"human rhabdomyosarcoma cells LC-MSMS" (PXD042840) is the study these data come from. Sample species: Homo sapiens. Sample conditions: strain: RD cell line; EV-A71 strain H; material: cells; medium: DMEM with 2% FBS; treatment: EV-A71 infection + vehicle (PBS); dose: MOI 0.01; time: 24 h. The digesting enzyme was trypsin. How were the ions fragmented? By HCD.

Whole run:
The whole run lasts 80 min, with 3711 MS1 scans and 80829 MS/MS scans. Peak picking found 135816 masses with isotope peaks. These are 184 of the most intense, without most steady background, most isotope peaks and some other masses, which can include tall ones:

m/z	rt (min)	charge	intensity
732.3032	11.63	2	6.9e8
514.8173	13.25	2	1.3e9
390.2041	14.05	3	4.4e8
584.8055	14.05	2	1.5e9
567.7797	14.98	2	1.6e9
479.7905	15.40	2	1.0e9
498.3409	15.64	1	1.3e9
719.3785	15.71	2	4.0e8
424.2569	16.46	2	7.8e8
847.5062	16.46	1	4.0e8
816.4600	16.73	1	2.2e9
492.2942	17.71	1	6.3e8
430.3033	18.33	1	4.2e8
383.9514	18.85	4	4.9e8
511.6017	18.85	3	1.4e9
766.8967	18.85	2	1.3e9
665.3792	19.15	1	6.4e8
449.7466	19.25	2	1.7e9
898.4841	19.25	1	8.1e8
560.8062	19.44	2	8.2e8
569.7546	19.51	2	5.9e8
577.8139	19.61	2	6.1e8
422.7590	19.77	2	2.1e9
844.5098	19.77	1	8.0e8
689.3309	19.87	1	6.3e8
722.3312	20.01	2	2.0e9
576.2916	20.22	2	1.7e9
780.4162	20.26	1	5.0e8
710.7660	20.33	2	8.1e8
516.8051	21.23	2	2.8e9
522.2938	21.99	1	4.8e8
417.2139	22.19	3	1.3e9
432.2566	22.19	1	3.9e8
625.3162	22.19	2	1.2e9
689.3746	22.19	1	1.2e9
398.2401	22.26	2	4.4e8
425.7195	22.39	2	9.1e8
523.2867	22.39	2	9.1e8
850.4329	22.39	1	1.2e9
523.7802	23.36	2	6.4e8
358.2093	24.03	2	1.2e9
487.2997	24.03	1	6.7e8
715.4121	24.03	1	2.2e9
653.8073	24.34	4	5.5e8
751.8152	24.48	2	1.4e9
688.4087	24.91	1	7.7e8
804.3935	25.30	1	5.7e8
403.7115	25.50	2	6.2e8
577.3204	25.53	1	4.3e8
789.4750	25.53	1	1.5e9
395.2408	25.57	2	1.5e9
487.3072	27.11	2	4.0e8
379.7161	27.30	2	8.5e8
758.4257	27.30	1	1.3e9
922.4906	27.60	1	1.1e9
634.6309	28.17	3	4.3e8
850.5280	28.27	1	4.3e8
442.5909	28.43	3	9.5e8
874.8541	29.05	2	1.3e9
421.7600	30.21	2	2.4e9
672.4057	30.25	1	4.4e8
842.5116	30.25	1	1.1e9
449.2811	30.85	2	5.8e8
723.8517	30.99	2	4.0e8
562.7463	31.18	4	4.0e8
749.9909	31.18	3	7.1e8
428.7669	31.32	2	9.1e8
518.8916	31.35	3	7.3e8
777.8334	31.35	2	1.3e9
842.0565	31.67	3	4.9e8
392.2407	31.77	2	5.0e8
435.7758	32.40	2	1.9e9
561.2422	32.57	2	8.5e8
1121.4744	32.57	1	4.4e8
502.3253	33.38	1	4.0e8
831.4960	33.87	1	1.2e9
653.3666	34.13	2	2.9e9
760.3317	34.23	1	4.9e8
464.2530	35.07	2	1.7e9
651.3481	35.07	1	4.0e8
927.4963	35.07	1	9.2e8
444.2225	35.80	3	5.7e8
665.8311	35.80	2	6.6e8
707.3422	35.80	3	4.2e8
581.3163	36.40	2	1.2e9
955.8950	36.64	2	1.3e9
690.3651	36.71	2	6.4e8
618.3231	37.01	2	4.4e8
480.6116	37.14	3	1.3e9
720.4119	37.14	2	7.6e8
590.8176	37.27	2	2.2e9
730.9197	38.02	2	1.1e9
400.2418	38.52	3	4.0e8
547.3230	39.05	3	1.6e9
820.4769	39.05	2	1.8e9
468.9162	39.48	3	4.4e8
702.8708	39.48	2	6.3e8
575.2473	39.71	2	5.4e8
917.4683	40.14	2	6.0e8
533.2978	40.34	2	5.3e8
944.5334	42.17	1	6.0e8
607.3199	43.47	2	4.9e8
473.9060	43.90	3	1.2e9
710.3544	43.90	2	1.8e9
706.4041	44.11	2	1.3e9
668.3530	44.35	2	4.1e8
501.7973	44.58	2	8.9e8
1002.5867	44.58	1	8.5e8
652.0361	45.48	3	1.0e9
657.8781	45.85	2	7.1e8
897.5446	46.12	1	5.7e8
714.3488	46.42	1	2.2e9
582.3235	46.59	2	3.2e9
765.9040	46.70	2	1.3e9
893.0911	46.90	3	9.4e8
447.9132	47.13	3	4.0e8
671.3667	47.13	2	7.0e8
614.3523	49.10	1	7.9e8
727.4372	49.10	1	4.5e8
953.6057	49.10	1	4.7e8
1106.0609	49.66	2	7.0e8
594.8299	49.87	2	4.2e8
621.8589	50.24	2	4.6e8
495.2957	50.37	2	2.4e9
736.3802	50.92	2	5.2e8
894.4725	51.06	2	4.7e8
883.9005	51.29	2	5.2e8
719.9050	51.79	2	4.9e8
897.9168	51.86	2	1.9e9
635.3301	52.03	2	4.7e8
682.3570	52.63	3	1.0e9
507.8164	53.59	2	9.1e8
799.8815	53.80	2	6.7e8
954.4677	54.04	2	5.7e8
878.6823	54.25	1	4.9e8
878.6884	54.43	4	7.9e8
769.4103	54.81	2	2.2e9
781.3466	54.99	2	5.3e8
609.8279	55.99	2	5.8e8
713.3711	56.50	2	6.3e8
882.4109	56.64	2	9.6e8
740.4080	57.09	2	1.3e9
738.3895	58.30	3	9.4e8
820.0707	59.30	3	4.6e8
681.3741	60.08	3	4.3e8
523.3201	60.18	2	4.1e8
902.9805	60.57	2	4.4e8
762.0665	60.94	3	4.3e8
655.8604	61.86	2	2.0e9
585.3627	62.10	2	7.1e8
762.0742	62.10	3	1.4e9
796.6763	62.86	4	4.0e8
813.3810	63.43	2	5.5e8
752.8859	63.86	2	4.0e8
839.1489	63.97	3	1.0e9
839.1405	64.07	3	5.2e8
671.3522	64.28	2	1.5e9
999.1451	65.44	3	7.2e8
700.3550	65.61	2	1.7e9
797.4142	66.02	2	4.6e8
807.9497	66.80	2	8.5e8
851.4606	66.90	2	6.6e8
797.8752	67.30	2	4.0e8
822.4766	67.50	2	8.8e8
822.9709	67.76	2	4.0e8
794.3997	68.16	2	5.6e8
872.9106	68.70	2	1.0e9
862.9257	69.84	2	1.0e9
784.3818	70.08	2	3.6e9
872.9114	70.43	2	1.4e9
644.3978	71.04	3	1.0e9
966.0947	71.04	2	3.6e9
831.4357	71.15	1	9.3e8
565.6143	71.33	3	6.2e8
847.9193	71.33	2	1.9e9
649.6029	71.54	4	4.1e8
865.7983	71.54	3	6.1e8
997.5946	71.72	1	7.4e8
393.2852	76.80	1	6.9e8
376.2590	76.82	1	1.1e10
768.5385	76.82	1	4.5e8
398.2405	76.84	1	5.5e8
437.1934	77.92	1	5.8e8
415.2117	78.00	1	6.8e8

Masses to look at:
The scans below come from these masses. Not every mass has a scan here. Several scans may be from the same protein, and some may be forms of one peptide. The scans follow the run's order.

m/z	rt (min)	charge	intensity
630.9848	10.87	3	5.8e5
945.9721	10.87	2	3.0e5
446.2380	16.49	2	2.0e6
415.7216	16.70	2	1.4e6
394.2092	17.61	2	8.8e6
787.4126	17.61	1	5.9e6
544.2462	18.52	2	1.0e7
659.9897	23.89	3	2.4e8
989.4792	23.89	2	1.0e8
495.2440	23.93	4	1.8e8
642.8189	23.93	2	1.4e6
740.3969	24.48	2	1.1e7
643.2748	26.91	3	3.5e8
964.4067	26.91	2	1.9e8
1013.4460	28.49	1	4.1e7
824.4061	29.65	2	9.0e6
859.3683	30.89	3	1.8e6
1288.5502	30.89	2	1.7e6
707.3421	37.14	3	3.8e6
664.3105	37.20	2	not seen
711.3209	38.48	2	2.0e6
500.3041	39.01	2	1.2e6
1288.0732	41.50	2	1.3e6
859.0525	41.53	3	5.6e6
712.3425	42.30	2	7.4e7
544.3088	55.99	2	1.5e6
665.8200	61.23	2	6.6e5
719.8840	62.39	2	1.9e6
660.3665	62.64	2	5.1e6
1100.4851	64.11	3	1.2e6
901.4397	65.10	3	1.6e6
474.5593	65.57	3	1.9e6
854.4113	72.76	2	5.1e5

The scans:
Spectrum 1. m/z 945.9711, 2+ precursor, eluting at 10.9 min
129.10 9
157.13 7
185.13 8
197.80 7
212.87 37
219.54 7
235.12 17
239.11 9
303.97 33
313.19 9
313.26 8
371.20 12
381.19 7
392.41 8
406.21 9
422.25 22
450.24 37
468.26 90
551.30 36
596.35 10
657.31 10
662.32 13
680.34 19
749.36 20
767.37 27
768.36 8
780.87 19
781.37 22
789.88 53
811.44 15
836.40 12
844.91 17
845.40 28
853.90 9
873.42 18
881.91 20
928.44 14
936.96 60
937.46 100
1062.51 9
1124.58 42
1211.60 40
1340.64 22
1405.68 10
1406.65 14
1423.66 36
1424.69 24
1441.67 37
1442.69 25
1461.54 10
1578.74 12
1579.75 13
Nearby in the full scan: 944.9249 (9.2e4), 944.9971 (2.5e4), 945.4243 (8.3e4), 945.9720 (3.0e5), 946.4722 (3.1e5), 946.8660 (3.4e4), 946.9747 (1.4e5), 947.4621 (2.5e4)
First choice: ALQHTESPSETNKPHSK
Chance of being right: 99%
Source protein: E3 ubiquitin-protein ligase TRIP12 (TRIP12, Q14669)
Fragment matches: y3 at 371.20, y4 at 468.26, y5 at 596.35, y7 at 811.44, y10 at 1124.58, y11 at 1211.60, y12 at 1340.64, y14 at 1578.74, y14²⁺ at 789.88, y15²⁺ at 853.90, b2 at 185.13, b3 at 313.19, b4 at 450.24, b5 at 551.30, b6 at 680.34, b7 at 767.37, b13 at 1423.66, y1-H2O at 129.10, y14-H2O²⁺ at 780.87, y14-NH3²⁺ at 781.37, y15-H2O²⁺ at 844.91, y15-NH3²⁺ at 845.40, b6-H2O at 662.32, b7-H2O at 749.36, b13-H2O at 1405.68, b13-NH3 at 1406.65, a2 at 157.13, a4 at 422.25, precursor-H2O²⁺ at 936.96, int(PH) at 235.12, int(HT) at 239.11, int(PSETNK) at 657.31, precursor-H2O²⁺ isotope at 937.46, y14 isotope at 1579.75

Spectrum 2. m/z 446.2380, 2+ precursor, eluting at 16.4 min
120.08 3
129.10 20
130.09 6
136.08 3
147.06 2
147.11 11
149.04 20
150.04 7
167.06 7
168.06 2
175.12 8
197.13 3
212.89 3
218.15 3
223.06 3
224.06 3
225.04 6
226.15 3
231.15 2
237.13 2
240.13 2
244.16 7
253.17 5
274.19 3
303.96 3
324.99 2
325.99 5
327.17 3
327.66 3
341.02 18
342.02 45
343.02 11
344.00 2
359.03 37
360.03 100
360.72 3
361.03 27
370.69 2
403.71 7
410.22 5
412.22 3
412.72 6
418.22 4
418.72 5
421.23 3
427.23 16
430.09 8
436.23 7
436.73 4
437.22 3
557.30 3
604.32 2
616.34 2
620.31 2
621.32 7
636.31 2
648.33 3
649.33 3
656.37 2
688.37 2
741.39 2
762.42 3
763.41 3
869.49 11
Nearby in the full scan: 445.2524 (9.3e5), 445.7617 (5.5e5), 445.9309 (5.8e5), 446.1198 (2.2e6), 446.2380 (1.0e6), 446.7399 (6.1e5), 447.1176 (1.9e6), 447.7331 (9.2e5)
First choice: QFVTGSPR
Chance of being right: 45%
Competing matches: AGFDGAVVR, 15%
Different peptides fit this precursor.
Source protein: E3 ubiquitin-protein ligase TRIP12 (TRIP12, Q14669), if the peptide is right
Fragment matches (first sequence): y1 at 175.12, y6 at 616.34, y7 at 763.41, b6 at 620.31, imm F at 120.08

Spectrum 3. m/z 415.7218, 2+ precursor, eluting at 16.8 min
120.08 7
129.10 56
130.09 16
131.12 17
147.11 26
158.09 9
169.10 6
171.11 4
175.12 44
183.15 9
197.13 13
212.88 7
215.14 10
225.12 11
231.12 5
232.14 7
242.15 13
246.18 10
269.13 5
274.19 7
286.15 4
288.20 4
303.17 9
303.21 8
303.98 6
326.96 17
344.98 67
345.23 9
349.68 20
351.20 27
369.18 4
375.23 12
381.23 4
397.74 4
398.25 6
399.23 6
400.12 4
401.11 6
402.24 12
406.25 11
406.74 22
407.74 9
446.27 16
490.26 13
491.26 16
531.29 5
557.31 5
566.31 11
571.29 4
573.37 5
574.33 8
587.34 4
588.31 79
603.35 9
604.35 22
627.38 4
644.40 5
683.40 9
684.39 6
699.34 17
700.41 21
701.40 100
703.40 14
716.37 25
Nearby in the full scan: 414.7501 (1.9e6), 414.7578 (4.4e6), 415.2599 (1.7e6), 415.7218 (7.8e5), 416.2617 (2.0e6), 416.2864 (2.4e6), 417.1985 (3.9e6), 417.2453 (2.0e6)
First choice: KQTDPNK
Chance of being right: 35%
Competing matches: DALENLR, 20%
Different peptides fit this precursor.
Source protein: MAM domain-containing glycosylphosphatidylinositol anchor protein 1 (MDGA1, Q8NFP4), if the peptide is right
Fragment matches (first sequence): y1 at 147.11, y1-H2O at 129.10, y1-NH3 at 130.09

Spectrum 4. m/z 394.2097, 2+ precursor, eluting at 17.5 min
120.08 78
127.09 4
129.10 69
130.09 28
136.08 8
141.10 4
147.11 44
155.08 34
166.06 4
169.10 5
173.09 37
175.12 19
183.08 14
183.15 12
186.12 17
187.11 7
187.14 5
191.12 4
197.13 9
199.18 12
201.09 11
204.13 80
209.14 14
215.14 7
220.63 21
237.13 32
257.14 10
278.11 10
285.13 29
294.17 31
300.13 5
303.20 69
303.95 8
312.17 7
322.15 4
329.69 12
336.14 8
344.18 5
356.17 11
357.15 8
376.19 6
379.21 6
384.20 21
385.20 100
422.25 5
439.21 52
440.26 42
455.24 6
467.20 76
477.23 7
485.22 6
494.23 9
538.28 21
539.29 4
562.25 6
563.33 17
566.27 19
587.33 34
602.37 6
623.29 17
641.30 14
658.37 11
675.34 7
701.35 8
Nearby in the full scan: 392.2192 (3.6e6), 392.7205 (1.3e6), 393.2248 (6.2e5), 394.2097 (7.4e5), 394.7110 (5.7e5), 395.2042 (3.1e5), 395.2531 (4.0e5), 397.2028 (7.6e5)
First choice: EAFHVGK
Chance of being right: 99%
Source protein: Alpha-2-HS-glycoprotein (AHSG, P12763, Bos taurus), a common contaminant
Fragment matches: y1 at 147.11, y2 at 204.13, y3 at 303.20, y4 at 440.26, y4²⁺ at 220.63, y5 at 587.33, y5²⁺ at 294.17, y6 at 658.37, y6²⁺ at 329.69, b2 at 201.09, b4 at 485.22, b6 at 641.30, y1-H2O at 129.10, y1-NH3 at 130.09, y2-H2O at 186.12, y2-NH3 at 187.11, y4-H2O at 422.25, b2-H2O at 183.08, b4-H2O at 467.20, b5-H2O at 566.27, b6-H2O at 623.29, a2 at 173.09, precursor-H2O²⁺ at 385.20, int(HV-CO) at 209.14, int(HV) at 237.13, int(FH-CO) at 257.14, int(FH) at 285.13, int(AFH) at 356.17, int(FHV) at 384.20, int(AFHV) at 455.24, imm F at 120.08

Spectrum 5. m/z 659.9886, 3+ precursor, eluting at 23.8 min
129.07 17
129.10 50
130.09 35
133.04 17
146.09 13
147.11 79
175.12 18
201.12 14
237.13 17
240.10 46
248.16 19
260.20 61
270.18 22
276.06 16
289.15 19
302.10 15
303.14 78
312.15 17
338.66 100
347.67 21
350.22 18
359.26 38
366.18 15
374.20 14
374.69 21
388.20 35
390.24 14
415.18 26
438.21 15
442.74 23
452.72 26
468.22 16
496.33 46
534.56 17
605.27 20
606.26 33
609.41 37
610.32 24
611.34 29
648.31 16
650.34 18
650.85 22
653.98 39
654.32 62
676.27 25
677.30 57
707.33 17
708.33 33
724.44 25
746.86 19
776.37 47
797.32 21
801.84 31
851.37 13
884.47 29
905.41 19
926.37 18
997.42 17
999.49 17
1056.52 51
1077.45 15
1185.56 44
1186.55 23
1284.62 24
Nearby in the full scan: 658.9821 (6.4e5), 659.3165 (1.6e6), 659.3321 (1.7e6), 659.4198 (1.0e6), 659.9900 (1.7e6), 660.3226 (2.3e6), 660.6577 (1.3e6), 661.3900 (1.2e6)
First choice: QQTQHAVEGDC[+57.0215]DIHVLK
Chance of being right: 99%
Source protein: Alpha-2-HS-glycoprotein (AHSG, P12763, Bos taurus), a common contaminant
Fragment matches: y1 at 147.11, y2 at 260.20, y3 at 359.26, y4 at 496.33, y5 at 609.41, y6 at 724.44, y7 at 884.47, y7²⁺ at 442.74, y8 at 999.49, y9 at 1056.52, y10 at 1185.56, y11 at 1284.62, y13²⁺ at 746.86, b5²⁺ at 312.15, b6²⁺ at 347.67, y1-H2O at 129.10, y1-NH3 at 130.09, b2-NH3 at 240.10, b4-H2O at 468.22, b5-H2O at 605.27, b5-NH3 at 606.26, b5-H2O²⁺ at 303.14, b6-NH3 at 677.30, b6-H2O²⁺ at 338.66, b7-NH3 at 776.37, b7-H2O²⁺ at 388.20, b8-NH3 at 905.41, b8-H2O²⁺ at 452.72, b10-NH3 at 1077.45, b12-H2O²⁺ at 676.27, b14-NH3²⁺ at 801.84, b15-NH3²⁺ at 851.37, precursor-H2O³⁺ at 653.98, precursor-NH3³⁺ at 654.32, int(HV) at 237.13, int(DC[+57.0215]) at 276.06, int(EGD) at 302.10, int(IHV) at 350.22, int(DIH) at 366.18, int(TQHA) at 438.21, imm C(cam) at 133.04

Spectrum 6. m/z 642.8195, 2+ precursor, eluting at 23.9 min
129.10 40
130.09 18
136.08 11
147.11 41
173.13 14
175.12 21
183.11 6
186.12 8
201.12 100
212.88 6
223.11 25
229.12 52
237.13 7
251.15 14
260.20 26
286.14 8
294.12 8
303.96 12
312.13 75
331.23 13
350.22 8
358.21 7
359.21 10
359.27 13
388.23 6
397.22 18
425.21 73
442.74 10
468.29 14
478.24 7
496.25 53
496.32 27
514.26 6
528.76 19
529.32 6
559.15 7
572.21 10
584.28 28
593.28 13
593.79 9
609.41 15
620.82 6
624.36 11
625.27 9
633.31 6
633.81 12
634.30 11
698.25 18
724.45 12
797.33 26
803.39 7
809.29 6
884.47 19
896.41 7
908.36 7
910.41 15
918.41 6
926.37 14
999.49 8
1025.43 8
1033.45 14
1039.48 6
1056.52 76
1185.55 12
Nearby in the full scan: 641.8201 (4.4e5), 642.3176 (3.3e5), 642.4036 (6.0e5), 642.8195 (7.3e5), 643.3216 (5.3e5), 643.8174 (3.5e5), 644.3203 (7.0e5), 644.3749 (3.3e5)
Relative to scan 5, this peptide measures about 693.32 Da lighter. The peaks in common include that scan's y3, y4, y5, y7, y7²⁺, y8, y9 and y10.
First choice: VEGDC[+57.0215]DIHVLK
Chance of being right: 99%
Source protein: Alpha-2-HS-glycoprotein (AHSG, P12763, Bos taurus), a common contaminant
Fragment matches: y1 at 147.11, y2 at 260.20, y3 at 359.27, y4 at 496.32, y5 at 609.41, y7 at 884.47, y7²⁺ at 442.74, y8 at 999.49, y9 at 1056.52, y9²⁺ at 528.76, y10 at 1185.55, y10²⁺ at 593.28, b2 at 229.12, b3 at 286.14, b8 at 926.37, b9 at 1025.43, y1-H2O at 129.10, y1-NH3 at 130.09, y10-H2O²⁺ at 584.28, b8-H2O at 908.36, a2 at 201.12, precursor-H2O²⁺ at 633.81, precursor-NH3²⁺ at 634.30, int(HV) at 237.13, int(IH) at 251.15, int(IHV) at 350.22

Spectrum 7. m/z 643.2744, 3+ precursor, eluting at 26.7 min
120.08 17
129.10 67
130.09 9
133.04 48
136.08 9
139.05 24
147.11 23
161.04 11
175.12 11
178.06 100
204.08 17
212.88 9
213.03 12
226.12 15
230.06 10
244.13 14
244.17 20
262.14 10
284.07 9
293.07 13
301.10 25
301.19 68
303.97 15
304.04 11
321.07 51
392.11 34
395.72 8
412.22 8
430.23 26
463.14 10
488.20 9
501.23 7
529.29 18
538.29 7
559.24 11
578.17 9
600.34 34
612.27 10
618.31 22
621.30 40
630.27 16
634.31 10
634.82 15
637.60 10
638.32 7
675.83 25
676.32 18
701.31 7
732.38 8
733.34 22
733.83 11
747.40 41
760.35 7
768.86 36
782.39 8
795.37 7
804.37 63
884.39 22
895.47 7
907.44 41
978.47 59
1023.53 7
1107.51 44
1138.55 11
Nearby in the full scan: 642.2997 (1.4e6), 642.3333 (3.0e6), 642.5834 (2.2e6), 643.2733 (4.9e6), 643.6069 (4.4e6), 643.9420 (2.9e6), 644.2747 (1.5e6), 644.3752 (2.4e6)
First choice: C[+57.0215]C[+57.0215]AADDKEAC[+57.0215]FAVEGPK
Chance of being right: 99%
Source protein: Albumin (ALB, P02769, Bos taurus), a common contaminant
Fragment matches: y1 at 147.11, y2 at 244.17, y3 at 301.19, y4 at 430.23, y5 at 529.29, y6 at 600.34, y7 at 747.40, y8 at 907.44, y9 at 978.47, y10 at 1107.51, y11²⁺ at 618.31, y12²⁺ at 675.83, y13²⁺ at 733.34, y14²⁺ at 768.86, y15²⁺ at 804.37, y16²⁺ at 884.39, b2 at 321.07, b3 at 392.11, b4 at 463.14, b5 at 578.17, y1-H2O at 129.10, y1-NH3 at 130.09, y4-H2O at 412.22, y14-NH3²⁺ at 760.35, y15-H2O²⁺ at 795.37, a1 at 133.04, a2 at 293.07, int(DK) at 244.13, int(DDKE) at 488.20, imm F at 120.08

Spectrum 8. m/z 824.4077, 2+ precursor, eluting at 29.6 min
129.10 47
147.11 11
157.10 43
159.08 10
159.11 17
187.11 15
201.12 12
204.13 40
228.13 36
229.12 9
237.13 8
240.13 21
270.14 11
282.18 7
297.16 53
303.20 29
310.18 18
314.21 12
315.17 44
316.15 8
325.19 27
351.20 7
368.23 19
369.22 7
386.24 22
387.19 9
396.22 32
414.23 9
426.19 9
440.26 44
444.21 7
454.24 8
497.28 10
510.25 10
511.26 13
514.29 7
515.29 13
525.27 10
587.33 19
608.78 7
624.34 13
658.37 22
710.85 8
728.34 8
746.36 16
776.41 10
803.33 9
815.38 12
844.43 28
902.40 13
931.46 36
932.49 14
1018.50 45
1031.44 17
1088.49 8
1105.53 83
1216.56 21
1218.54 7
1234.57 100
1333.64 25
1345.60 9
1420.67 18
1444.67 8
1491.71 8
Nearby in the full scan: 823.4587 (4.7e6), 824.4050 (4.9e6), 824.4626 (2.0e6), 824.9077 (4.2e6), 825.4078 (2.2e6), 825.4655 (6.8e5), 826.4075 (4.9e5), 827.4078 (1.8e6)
Compared with scan 4, the neutral mass is about 860.40 Da heavier. The peaks in common include scan 4's y1, y2, y3, y4, y5 and y6. Moved by the same mass: that scan's b4 to 1345.60 (b14 here).
First choice: GVASVESSSGEAFHVGK
Chance of being right: 99%
Source protein: Alpha-2-HS-glycoprotein (AHSG, P12763, Bos taurus), a common contaminant
Fragment matches: y1 at 147.11, y2 at 204.13, y3 at 303.20, y4 at 440.26, y5 at 587.33, y6 at 658.37, y8 at 844.43, y9 at 931.46, y10 at 1018.50, y11 at 1105.53, y12 at 1234.57, y13 at 1333.64, y14 at 1420.67, y14²⁺ at 710.85, y15 at 1491.71, y15²⁺ at 746.36, b2 at 157.10, b3 at 228.13, b4 at 315.17, b5 at 414.23, b14 at 1345.60, b15 at 1444.67, y2-NH3 at 187.11, y12-H2O at 1216.56, y12-H2O²⁺ at 608.78, b4-H2O at 297.16, b5-H2O at 396.22, b6-H2O at 525.27, a2 at 129.10, a5 at 386.24, int(AS) at 159.08, int(VE-CO) at 201.12, int(VE) at 229.12, int(HV) at 237.13, int(SVE) at 316.15, int(ASVE) at 387.19

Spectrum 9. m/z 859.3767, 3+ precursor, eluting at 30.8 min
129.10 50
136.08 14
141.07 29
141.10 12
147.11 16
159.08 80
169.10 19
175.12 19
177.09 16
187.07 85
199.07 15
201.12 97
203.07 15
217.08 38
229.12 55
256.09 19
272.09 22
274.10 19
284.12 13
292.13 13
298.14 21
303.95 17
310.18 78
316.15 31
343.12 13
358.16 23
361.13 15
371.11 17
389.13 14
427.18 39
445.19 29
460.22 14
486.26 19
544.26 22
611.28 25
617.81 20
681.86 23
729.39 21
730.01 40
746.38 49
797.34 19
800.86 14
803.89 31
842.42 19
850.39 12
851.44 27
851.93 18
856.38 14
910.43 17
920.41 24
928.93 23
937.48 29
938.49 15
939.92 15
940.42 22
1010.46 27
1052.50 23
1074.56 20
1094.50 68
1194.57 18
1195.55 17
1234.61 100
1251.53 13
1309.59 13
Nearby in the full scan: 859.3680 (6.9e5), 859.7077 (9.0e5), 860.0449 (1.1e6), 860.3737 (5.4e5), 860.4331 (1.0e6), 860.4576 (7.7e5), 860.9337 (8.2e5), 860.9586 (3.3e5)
First choice: GESDPAYQQYQDAAN[+0.9840]NLREDYK
Chance of being right: 95%
Source protein: Protein disulfide-isomerase A4 (PDIA4, P13667)
Fragment matches: y1 at 147.11, y2 at 310.18, y7 at 937.48, y8 at 1052.50, y10 at 1194.57, y11 at 1309.59, y13²⁺ at 800.86, y15²⁺ at 928.93, y16²⁺ at 1010.46, y18²⁺ at 1094.50, y20²⁺ at 1195.55, b2 at 187.07, b3 at 274.10, b4 at 389.13, y1-H2O at 129.10, y14-NH3²⁺ at 856.38, y15-NH3²⁺ at 920.41, y21-NH3²⁺ at 1251.53, b3-H2O at 256.09, b4-H2O at 371.11, a2 at 159.08, a4 at 361.13, int(DPA) at 284.12, int(PAYQ) at 460.22, imm Y at 136.08

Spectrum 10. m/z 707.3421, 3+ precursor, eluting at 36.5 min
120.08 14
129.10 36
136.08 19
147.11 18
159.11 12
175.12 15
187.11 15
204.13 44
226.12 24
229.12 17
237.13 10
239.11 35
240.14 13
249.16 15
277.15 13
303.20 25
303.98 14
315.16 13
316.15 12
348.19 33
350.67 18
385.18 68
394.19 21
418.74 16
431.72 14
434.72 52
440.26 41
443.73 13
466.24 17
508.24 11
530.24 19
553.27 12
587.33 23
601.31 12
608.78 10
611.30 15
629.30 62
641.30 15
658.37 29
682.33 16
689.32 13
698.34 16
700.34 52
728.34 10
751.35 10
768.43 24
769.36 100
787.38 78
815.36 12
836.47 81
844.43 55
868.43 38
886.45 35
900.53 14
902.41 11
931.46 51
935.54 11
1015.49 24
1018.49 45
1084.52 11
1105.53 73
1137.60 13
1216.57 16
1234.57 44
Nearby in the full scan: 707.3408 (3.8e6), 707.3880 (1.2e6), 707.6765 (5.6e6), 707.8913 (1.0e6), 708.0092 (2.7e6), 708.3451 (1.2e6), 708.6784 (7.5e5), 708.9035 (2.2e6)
Against scan 8, the neutral mass is about 472.20 Da heavier. Shared peaks include scan 8's y4, y5, y6, y8, y9, y10, y11 and y12. Moved by the same mass: scan 8's b2 to 629.30 (b6 here), b3 to 700.34 (b7 here), b4 to 787.38 (b8 here), b5 to 886.45 (b9 here).
First choice: HTFSGVASVESSSGEAFHVGK
Chance of being right: 99%
Source protein: Alpha-2-HS-glycoprotein (AHSG, P12763, Bos taurus), a common contaminant
Fragment matches: y1 at 147.11, y2 at 204.13, y3 at 303.20, y4 at 440.26, y5 at 587.33, y6 at 658.37, y8 at 844.43, y9 at 931.46, y9²⁺ at 466.24, y10 at 1018.49, y11 at 1105.53, y11²⁺ at 553.27, y12 at 1234.57, b2 at 239.11, b5 at 530.24, b6 at 629.30, b6²⁺ at 315.16, b7 at 700.34, b7²⁺ at 350.67, b8 at 787.38, b8²⁺ at 394.19, b9 at 886.45, b9²⁺ at 443.73, b10 at 1015.49, b10²⁺ at 508.24, y1-H2O at 129.10, y2-NH3 at 187.11, y12-H2O at 1216.57, y12-H2O²⁺ at 608.78, b6-H2O at 611.30, b7-H2O at 682.33, b8-H2O at 769.36, b8-H2O²⁺ at 385.18, b9-H2O at 868.43, b9-H2O²⁺ at 434.72, a6 at 601.31, int(VE) at 229.12, int(HV) at 237.13, int(SVE) at 316.15, imm F at 120.08

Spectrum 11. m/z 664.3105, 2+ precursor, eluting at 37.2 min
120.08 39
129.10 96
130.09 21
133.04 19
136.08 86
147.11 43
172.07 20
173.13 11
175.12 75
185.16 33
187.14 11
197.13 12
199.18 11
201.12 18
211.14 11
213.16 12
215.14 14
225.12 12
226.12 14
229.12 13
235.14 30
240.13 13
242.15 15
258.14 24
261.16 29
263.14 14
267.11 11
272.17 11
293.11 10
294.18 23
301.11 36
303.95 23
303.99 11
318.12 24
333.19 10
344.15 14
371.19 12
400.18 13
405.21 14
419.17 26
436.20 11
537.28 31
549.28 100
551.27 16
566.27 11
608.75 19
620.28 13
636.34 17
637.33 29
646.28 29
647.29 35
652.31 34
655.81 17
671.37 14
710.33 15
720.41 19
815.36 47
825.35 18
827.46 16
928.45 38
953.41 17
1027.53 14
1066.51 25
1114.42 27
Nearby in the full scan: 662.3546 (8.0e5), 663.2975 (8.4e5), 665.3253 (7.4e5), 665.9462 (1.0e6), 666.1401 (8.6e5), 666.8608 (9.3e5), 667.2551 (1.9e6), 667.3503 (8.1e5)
First choice: unassigned

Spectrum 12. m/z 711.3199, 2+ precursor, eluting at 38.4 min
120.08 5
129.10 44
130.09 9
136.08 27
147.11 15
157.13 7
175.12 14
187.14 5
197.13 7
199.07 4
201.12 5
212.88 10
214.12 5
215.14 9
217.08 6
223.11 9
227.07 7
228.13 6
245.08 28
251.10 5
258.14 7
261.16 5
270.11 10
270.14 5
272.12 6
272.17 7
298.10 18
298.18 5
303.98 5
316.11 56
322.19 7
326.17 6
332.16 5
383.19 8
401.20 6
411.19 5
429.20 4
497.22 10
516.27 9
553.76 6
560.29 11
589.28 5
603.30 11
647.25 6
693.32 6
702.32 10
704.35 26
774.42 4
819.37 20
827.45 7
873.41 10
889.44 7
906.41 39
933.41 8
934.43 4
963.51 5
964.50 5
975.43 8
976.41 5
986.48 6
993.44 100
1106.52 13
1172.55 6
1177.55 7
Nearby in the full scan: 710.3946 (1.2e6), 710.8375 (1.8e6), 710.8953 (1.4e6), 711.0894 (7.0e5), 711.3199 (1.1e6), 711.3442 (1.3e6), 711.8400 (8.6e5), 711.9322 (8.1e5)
First choice: EDALSSDTSGHFR
Chance of being right: 99%
Source protein: Annexin A6 (ANXA6, P08133)
Fragment matches: y1 at 175.12, y2 at 322.19, y4 at 516.27, y5 at 603.30, y6 at 704.35, y7 at 819.37, y8 at 906.41, y9 at 993.44, y9²⁺ at 497.22, y10 at 1106.52, y10²⁺ at 553.76, y11 at 1177.55, y11²⁺ at 589.28, b2 at 245.08, b3 at 316.11, b4 at 429.20, y9-H2O at 975.43, y9-NH3 at 976.41, b2-H2O at 227.07, b3-H2O at 298.10, b4-H2O at 411.19, a2 at 217.08, a4 at 401.20, precursor-H2O²⁺ at 702.32, int(LS) at 201.12, imm F at 120.08

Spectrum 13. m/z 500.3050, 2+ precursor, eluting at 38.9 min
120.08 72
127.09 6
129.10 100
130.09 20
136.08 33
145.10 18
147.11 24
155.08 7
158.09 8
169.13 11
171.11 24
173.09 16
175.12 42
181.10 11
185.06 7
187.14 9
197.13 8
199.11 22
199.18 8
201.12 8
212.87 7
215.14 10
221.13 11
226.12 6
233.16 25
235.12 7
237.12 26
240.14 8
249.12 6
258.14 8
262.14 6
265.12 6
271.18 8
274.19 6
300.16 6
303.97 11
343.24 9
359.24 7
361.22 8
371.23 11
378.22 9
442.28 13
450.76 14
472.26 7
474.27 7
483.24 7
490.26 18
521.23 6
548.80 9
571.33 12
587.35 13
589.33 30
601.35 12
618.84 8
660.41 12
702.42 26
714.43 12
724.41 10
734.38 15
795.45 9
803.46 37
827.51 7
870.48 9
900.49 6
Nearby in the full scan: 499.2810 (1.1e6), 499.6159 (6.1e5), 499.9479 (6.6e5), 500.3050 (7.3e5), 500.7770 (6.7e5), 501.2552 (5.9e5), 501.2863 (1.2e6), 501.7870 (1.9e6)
First choice: TALLHVFAK
Chance of being right: 99%
Source protein: Rho-related GTP-binding protein RhoE (RND3, P61587)
Fragment matches: y1 at 147.11, y5 at 601.35, y6 at 714.43, y7 at 827.51, b2 at 173.09, y1-H2O at 129.10, y1-NH3 at 130.09, y2-NH3 at 201.12, b2-H2O at 155.08, a2 at 145.10, imm F at 120.08
Probable co-eluting peptide: KPTFEVAHLDLAR/3 at m/z 499.61, with y1 at 175.12, y3 at 359.24, y4 at 474.27, y5 at 587.35, y6 at 724.41, y7 at 795.45

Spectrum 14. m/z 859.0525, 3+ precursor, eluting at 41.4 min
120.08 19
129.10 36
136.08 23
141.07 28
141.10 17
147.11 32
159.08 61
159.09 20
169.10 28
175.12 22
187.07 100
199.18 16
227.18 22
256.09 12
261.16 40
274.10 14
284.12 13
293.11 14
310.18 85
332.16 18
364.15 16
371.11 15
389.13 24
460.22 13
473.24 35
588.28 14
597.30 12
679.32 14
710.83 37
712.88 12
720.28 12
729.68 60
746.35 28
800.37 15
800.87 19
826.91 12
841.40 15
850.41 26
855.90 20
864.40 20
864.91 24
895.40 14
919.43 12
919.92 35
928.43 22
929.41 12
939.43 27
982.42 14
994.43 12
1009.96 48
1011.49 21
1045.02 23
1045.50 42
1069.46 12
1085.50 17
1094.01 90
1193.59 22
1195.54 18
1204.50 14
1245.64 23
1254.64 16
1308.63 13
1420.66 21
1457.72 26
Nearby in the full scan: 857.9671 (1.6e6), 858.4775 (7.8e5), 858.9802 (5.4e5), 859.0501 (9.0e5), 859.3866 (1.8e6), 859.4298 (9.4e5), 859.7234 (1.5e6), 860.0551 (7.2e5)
Compared with scan 9, the neutral mass is about 0.97 Da lighter. The peaks in common include scan 9's b2, b3, b4, y1 and y2. Shifted by that mass, divided by the ion's charge: that scan's y10 to 1193.59, y11 to 1308.63, y13²⁺ to 800.37, y15²⁺ to 928.43, y16²⁺ to 1009.96.
First choice: GESDPAYQQYQDAANNLREDYK
Chance of being right: 99%
Source protein: Protein disulfide-isomerase A4 (PDIA4, P13667)
Fragment matches: y1 at 147.11, y2 at 310.18, y10 at 1193.59, y10²⁺ at 597.30, y11 at 1308.63, y13²⁺ at 800.37, y14²⁺ at 864.40, y15²⁺ at 928.43, y16²⁺ at 1009.96, y18²⁺ at 1094.01, b2 at 187.07, b3 at 274.10, b4 at 389.13, b7 at 720.28, y1-H2O at 129.10, y14-NH3²⁺ at 855.90, y15-H2O²⁺ at 919.43, y15-NH3²⁺ at 919.92, y18-NH3²⁺ at 1085.50, b3-H2O at 256.09, b4-H2O at 371.11, a2 at 159.08, int(PA-CO) at 141.10, int(PA) at 169.10, int(DPA) at 284.12, int(PAY) at 332.16, int(PAYQ) at 460.22, int(PAYQQ) at 588.28, imm Y at 136.08, y13²⁺ isotope at 800.87, y14²⁺ isotope at 864.91

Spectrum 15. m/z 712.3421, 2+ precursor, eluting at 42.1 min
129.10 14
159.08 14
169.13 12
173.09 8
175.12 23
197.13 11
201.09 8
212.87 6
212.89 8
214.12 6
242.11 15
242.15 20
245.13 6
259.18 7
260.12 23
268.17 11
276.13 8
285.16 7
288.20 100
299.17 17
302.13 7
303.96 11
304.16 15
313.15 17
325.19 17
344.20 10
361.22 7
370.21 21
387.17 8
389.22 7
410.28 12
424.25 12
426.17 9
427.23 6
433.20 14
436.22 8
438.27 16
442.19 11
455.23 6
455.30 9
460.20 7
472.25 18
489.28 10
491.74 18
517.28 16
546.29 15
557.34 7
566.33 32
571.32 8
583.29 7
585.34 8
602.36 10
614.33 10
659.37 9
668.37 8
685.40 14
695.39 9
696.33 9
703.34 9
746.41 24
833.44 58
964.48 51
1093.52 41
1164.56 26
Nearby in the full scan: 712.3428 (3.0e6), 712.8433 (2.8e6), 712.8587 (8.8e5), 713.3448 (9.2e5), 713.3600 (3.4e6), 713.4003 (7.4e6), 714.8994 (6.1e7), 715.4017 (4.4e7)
First choice: TGTAEMSSILEER
Chance of being right: 99%
Source protein: ATP synthase F(1) complex subunit alpha, mitochondrial (ATP5F1A, P25705)
Fragment matches: y1 at 175.12, y2 at 304.16, y3 at 433.20, y4 at 546.29, y5 at 659.37, y6 at 746.41, y7 at 833.44, y8 at 964.48, y9 at 1093.52, y10 at 1164.56, b2 at 159.08, b3 at 260.12, b5 at 460.20, b3-H2O at 242.11, b4-H2O at 313.15, b5-H2O at 442.19, int(TAE) at 302.13

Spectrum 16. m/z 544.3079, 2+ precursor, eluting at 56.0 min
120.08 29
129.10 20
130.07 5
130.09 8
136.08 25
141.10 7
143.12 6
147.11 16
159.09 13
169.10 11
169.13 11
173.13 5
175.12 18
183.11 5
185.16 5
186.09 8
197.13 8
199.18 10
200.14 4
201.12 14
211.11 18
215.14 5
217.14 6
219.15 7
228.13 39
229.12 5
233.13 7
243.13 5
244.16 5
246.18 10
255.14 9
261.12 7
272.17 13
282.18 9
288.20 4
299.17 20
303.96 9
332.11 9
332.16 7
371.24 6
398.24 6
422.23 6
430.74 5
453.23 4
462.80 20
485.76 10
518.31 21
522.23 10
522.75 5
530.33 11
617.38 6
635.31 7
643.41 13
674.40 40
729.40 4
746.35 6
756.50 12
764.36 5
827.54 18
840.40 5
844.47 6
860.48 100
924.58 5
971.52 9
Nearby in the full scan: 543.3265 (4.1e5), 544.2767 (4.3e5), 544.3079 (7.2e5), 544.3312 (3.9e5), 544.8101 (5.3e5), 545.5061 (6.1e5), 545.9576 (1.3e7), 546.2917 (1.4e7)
First choice: VQWGVFVPR
Chance of being right: 99%
Source protein: WD repeat-containing protein 75 (WDR75, Q8IWA0)
Fragment matches: y1 at 175.12, y2 at 272.17, y3 at 371.24, y4 at 518.31, y5 at 617.38, y6 at 674.40, y7 at 860.48, y7²⁺ at 430.74, b2 at 228.13, y2-NH3 at 255.14, y7-NH3²⁺ at 422.23, y8-NH3 at 971.52, b2-NH3 at 211.11, a2 at 200.14, int(VP-CO) at 169.13, int(VP) at 197.13, imm F at 120.08, imm W at 159.09
Probable co-eluting peptide: YPALIGNLVK/2 at m/z 544.33, with y1 at 147.11, y2 at 246.18, b2 at 261.12, b3 at 332.16, y5 at 530.33, y6 at 643.41, y7 at 756.50, y8 at 827.54, y9 at 924.58

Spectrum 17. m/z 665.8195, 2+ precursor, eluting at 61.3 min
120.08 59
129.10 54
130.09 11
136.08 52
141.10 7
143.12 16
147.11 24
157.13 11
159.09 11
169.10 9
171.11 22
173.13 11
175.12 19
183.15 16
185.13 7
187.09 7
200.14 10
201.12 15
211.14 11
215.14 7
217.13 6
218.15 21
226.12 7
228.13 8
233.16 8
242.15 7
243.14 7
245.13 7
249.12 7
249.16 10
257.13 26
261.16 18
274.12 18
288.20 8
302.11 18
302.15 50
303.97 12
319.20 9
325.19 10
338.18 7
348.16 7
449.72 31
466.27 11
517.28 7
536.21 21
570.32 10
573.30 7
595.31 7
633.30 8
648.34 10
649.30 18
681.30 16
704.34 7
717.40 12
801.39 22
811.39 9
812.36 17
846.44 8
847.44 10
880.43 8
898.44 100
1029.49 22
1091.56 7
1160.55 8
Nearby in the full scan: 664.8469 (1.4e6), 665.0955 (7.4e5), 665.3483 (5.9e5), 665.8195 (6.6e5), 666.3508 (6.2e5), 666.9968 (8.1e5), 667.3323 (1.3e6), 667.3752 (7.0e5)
First choice: GLMMPPAHYDAK
Chance of being right: 99%
Source protein: Annexin A6 (ANXA6, P08133)
Fragment matches: y1 at 147.11, y2 at 218.15, y5 at 633.30, y6 at 704.34, y7 at 801.39, y8 at 898.44, y8²⁺ at 449.72, y9 at 1029.49, b2 at 171.11, b3 at 302.15, y1-H2O at 129.10, y1-NH3 at 130.09, y2-H2O at 200.14, y2-NH3 at 201.12, y8-H2O at 880.43, a2 at 143.12, int(PPAHYD) at 681.30, imm Y at 136.08

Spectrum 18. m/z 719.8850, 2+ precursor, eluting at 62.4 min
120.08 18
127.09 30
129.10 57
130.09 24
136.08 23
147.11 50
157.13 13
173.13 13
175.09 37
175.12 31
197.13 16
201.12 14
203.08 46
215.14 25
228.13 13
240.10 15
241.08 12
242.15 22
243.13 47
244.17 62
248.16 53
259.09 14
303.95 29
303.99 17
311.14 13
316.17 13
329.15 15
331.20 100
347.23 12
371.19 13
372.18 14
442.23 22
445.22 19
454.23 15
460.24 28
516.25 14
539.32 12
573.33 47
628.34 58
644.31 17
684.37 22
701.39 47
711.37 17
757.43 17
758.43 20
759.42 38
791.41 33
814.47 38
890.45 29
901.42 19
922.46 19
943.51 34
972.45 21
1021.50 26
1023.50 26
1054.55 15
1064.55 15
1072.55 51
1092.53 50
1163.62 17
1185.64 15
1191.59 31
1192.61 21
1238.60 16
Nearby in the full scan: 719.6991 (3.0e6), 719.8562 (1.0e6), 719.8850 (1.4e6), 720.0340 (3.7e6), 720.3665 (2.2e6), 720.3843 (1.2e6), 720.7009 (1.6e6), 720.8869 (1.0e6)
First choice: RLNIFDMMAVTK
Chance of being right: 99%
Source protein: Small ribosomal subunit protein mS31 (MRPS31, Q92665)
Fragment matches: y1 at 147.11, y2 at 248.16, y3 at 347.23, b6 at 759.42, b7 at 890.45, b8 at 1021.50, b9 at 1092.53, b10 at 1191.59, y1-H2O at 129.10, y1-NH3 at 130.09, precursor-NH3²⁺ at 711.37, imm F at 120.08
Probable co-eluting peptide: AMLEAQQEALEELQLESPK/3 at m/z 719.70, with b2 at 203.08, y2 at 244.17, b3 at 316.17, y3 at 331.20, y4 at 460.24, y5 at 573.33, b6 at 644.31, y6 at 701.39, y7 at 814.47, y8 at 943.51, y9 at 1072.55, y10 at 1185.64

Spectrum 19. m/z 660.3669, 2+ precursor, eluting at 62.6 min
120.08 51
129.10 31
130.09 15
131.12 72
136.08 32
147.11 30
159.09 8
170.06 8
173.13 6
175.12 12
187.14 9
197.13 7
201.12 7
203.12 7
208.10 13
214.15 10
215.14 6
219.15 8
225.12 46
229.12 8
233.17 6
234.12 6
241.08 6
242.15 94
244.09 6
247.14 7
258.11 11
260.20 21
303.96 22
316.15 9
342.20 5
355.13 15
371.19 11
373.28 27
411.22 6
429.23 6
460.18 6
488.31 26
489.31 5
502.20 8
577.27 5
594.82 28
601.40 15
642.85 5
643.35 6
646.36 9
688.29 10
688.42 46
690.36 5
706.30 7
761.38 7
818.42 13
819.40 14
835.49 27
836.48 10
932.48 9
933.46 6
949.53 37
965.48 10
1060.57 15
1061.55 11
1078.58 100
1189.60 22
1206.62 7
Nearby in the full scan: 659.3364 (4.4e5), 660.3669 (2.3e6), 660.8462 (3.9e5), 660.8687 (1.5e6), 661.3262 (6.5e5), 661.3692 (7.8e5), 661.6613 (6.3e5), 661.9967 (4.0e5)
First choice: LQENFSLDLLK
Chance of being right: 99%
Source protein: Large ribosomal subunit protein mL44 (MRPL44, Q9H9J2)
Fragment matches: y1 at 147.11, y2 at 260.20, y3 at 373.28, y4 at 488.31, y5 at 601.40, y6 at 688.42, y7 at 835.49, y8 at 949.53, y9 at 1078.58, y10 at 1206.62, b2 at 242.15, b3 at 371.19, y1-H2O at 129.10, y1-NH3 at 130.09, y9-H2O at 1060.57, y9-NH3 at 1061.55, y10-NH3 at 1189.60, y10-H2O²⁺ at 594.82, b2-NH3 at 225.12, a2 at 214.15, int(SL-CO) at 173.13, int(SL) at 201.12, int(LD) at 229.12, int(EN) at 244.09, int(QE) at 258.11, int(SLD) at 316.15, int(LDL) at 342.20, int(SLDL) at 429.23, imm F at 120.08

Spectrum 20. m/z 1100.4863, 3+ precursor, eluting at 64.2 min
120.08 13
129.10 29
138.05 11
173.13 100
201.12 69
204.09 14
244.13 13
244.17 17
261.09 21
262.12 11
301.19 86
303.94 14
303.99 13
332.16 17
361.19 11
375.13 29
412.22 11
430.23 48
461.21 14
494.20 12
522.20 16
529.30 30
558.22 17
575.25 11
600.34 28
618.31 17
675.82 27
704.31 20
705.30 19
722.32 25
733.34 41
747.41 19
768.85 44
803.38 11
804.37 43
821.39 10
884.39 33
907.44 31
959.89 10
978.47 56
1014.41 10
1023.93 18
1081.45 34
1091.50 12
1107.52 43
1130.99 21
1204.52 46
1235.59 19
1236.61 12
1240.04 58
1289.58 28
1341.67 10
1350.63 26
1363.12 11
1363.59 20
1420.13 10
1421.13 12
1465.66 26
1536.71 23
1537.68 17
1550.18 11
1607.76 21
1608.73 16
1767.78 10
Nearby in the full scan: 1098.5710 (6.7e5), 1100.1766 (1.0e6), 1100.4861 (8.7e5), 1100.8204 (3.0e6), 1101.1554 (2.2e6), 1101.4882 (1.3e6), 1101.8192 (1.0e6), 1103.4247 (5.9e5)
Compared with scan 7, the neutral mass is about 1371.64 Da heavier. Recurring here: that scan's y9, y10, y11²⁺, y12²⁺, y13²⁺, y14²⁺, y15²⁺ and y16²⁺.
First choice: TVMENFVAFVDKC[+47.9847]C[+57.0215]AADDKEAC[+57.0215]FAVEGPK
Chance of being right: 90%
Source protein: Albumin (ALB, P02769, Bos taurus), a common contaminant
Fragment matches: y2 at 244.17, y3 at 301.19, y4 at 430.23, y5 at 529.30, y6 at 600.34, y7 at 747.41, y8 at 907.44, y9 at 978.47, y10 at 1107.52, y11 at 1235.59, y11²⁺ at 618.31, y12 at 1350.63, y12²⁺ at 675.82, y13 at 1465.66, y13²⁺ at 733.34, y14 at 1536.71, y14²⁺ at 768.85, y15 at 1607.76, y15²⁺ at 804.37, y16 at 1767.78, y16²⁺ at 884.39, y17²⁺ at 959.89, y18²⁺ at 1023.93, y19²⁺ at 1081.45, y20²⁺ at 1130.99, y21²⁺ at 1204.52, y22²⁺ at 1240.04, y23²⁺ at 1289.58, y24²⁺ at 1363.12, y25²⁺ at 1420.13, y27²⁺ at 1550.18, b2 at 201.12, b3 at 332.16, b4 at 461.21, b5 at 575.25, b6 at 722.32, b7 at 821.39, y1-H2O at 129.10, y4-H2O at 412.22, b5-NH3 at 558.22, b6-H2O at 704.31, b6-NH3 at 705.30, b7-H2O at 803.38, a2 at 173.13, int(DK) at 244.13, int(ME) at 261.09, int(NF) at 262.12, int(NFV) at 361.19, int(MEN) at 375.13, int(MENF) at 522.20, imm F at 120.08

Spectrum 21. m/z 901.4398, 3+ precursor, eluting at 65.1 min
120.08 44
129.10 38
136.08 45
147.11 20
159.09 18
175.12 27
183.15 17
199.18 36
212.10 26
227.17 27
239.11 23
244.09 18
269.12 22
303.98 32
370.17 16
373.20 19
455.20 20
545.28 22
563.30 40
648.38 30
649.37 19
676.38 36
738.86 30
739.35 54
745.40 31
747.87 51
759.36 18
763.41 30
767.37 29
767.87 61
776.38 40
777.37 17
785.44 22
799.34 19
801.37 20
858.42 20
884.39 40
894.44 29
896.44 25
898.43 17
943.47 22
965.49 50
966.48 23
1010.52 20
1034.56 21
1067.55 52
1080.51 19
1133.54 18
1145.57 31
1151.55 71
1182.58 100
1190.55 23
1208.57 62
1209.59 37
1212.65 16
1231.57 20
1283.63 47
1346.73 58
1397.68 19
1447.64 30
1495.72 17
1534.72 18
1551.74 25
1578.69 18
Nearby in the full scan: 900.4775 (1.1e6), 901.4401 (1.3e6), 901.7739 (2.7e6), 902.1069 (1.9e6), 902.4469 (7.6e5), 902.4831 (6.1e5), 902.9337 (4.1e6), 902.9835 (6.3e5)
First choice: unknown

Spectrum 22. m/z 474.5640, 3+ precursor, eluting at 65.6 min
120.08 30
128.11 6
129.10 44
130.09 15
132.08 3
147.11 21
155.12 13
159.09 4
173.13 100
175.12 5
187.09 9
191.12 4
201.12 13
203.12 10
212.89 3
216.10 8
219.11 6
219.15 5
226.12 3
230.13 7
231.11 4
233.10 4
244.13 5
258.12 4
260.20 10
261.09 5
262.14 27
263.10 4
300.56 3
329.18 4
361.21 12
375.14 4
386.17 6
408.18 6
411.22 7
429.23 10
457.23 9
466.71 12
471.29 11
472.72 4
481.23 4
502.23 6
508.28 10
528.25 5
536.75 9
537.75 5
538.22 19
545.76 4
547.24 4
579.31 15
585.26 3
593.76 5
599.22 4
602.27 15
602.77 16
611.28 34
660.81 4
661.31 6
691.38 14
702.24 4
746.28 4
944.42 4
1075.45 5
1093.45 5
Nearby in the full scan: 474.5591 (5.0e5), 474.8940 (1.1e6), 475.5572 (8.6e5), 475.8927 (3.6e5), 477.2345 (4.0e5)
First choice: TVMENFVAFVDK, carrying a sodium ion in place of a proton (+21.982 Da) at an undetermined site
Chance of being right: 90%
Source protein: Albumin (ALB, P02769, Bos taurus), a common contaminant
Fragment matches: y1 at 147.11, y2 at 262.14, y3 at 361.21, y4 at 508.28, y5 at 579.31, y9²⁺ at 545.76, y10²⁺ at 611.28, b2 at 201.12, y1-H2O at 129.10, y1-NH3 at 130.09, y2-H2O at 244.13, y10-H2O²⁺ at 602.27, y10-NH3²⁺ at 602.77, a2 at 173.13, int(AF-CO) at 191.12, int(VM-CO) at 203.12, int(AF) at 219.11, int(VM) at 231.11, imm F at 120.08

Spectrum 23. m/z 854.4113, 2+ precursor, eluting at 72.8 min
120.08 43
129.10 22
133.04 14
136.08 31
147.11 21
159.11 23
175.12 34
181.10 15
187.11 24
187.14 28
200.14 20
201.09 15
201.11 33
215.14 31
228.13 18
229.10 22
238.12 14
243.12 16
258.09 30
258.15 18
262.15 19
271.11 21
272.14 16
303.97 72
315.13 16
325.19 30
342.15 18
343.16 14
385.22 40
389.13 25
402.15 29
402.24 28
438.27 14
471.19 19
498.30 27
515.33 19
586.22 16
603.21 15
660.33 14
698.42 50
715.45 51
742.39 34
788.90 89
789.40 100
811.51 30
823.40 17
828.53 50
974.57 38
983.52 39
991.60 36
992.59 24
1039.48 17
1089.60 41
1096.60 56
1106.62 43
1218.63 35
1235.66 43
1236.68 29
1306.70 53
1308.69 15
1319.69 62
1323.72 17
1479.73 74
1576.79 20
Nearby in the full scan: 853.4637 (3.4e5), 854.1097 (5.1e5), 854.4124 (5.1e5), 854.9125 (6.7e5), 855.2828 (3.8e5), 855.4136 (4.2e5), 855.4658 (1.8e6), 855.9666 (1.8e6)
First choice: no peptide assigned

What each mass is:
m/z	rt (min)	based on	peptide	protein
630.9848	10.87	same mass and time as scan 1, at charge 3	ALQHTESPSETNKPHSK	TRIP12
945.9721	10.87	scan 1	ALQHTESPSETNKPHSK	TRIP12
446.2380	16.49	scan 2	QFVTGSPR (only a guess)	TRIP12, if the peptide is right
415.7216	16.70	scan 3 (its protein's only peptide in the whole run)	KQTDPNK (only a guess)	MDGA1, if the peptide is right (rests on one peptide)
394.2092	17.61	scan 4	EAFHVGK	AHSG of Bos taurus, a contaminant
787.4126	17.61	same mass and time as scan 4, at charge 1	EAFHVGK	AHSG of Bos taurus, a contaminant
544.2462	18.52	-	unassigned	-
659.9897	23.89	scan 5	QQTQHAVEGDC[+57.0215]DIHVLK	AHSG of Bos taurus, a contaminant
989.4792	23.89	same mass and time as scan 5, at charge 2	QQTQHAVEGDC[+57.0215]DIHVLK	AHSG of Bos taurus, a contaminant
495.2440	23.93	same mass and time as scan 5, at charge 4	QQTQHAVEGDC[+57.0215]DIHVLK	AHSG of Bos taurus, a contaminant
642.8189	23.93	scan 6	VEGDC[+57.0215]DIHVLK	AHSG of Bos taurus, a contaminant
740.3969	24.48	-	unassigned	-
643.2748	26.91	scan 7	C[+57.0215]C[+57.0215]AADDKEAC[+57.0215]FAVEGPK	ALB of Bos taurus, a contaminant
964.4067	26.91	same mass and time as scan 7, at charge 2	C[+57.0215]C[+57.0215]AADDKEAC[+57.0215]FAVEGPK	ALB of Bos taurus, a contaminant
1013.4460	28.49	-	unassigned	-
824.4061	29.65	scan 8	GVASVESSSGEAFHVGK	AHSG of Bos taurus, a contaminant
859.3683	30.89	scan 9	GESDPAYQQYQDAAN[+0.9840]NLREDYK	PDIA4
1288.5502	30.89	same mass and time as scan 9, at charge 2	GESDPAYQQYQDAAN[+0.9840]NLREDYK	PDIA4
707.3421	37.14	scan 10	HTFSGVASVESSSGEAFHVGK	AHSG of Bos taurus, a contaminant
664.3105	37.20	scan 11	unassigned	-
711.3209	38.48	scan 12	EDALSSDTSGHFR	ANXA6
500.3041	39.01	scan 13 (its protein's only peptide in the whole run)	TALLHVFAK	RND3 (rests on one peptide)
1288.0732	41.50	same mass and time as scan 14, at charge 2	GESDPAYQQYQDAANNLREDYK	PDIA4
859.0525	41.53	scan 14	GESDPAYQQYQDAANNLREDYK	PDIA4
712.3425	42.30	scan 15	TGTAEMSSILEER	ATP5F1A
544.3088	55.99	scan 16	VQWGVFVPR	WDR75
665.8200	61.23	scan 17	GLMMPPAHYDAK	ANXA6
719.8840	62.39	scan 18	RLNIFDMMAVTK	MRPS31
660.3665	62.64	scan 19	LQENFSLDLLK	MRPL44
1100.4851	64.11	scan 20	TVMENFVAFVDKC[+47.9847]C[+57.0215]AADDKEAC[+57.0215]FAVEGPK	ALB of Bos taurus, a contaminant
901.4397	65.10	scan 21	unassigned	-
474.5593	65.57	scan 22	TVMENFVAFVDK plus a sodium ion in place of a proton (+21.982 Da), site not determined	ALB of Bos taurus, a contaminant
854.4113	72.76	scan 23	unassigned	-

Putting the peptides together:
- Scans 4, 5, 6, 8 and 10: 5 peptides of Alpha-2-HS-glycoprotein (AHSG, P12763, Bos taurus), a common contaminant. These scans cover residues 104-120 and 313-333 of its 359 residues.
- Scans 7, 20 and 22: 3 peptides of Albumin (ALB, P02769, Bos taurus), a common contaminant. These scans cover residues 569-597 of its 607 residues.
- Scans 12 and 17: 2 peptides of Annexin A6 (ANXA6, P08133). These scans cover residues 431-442 and 486-498 of its 673 residues.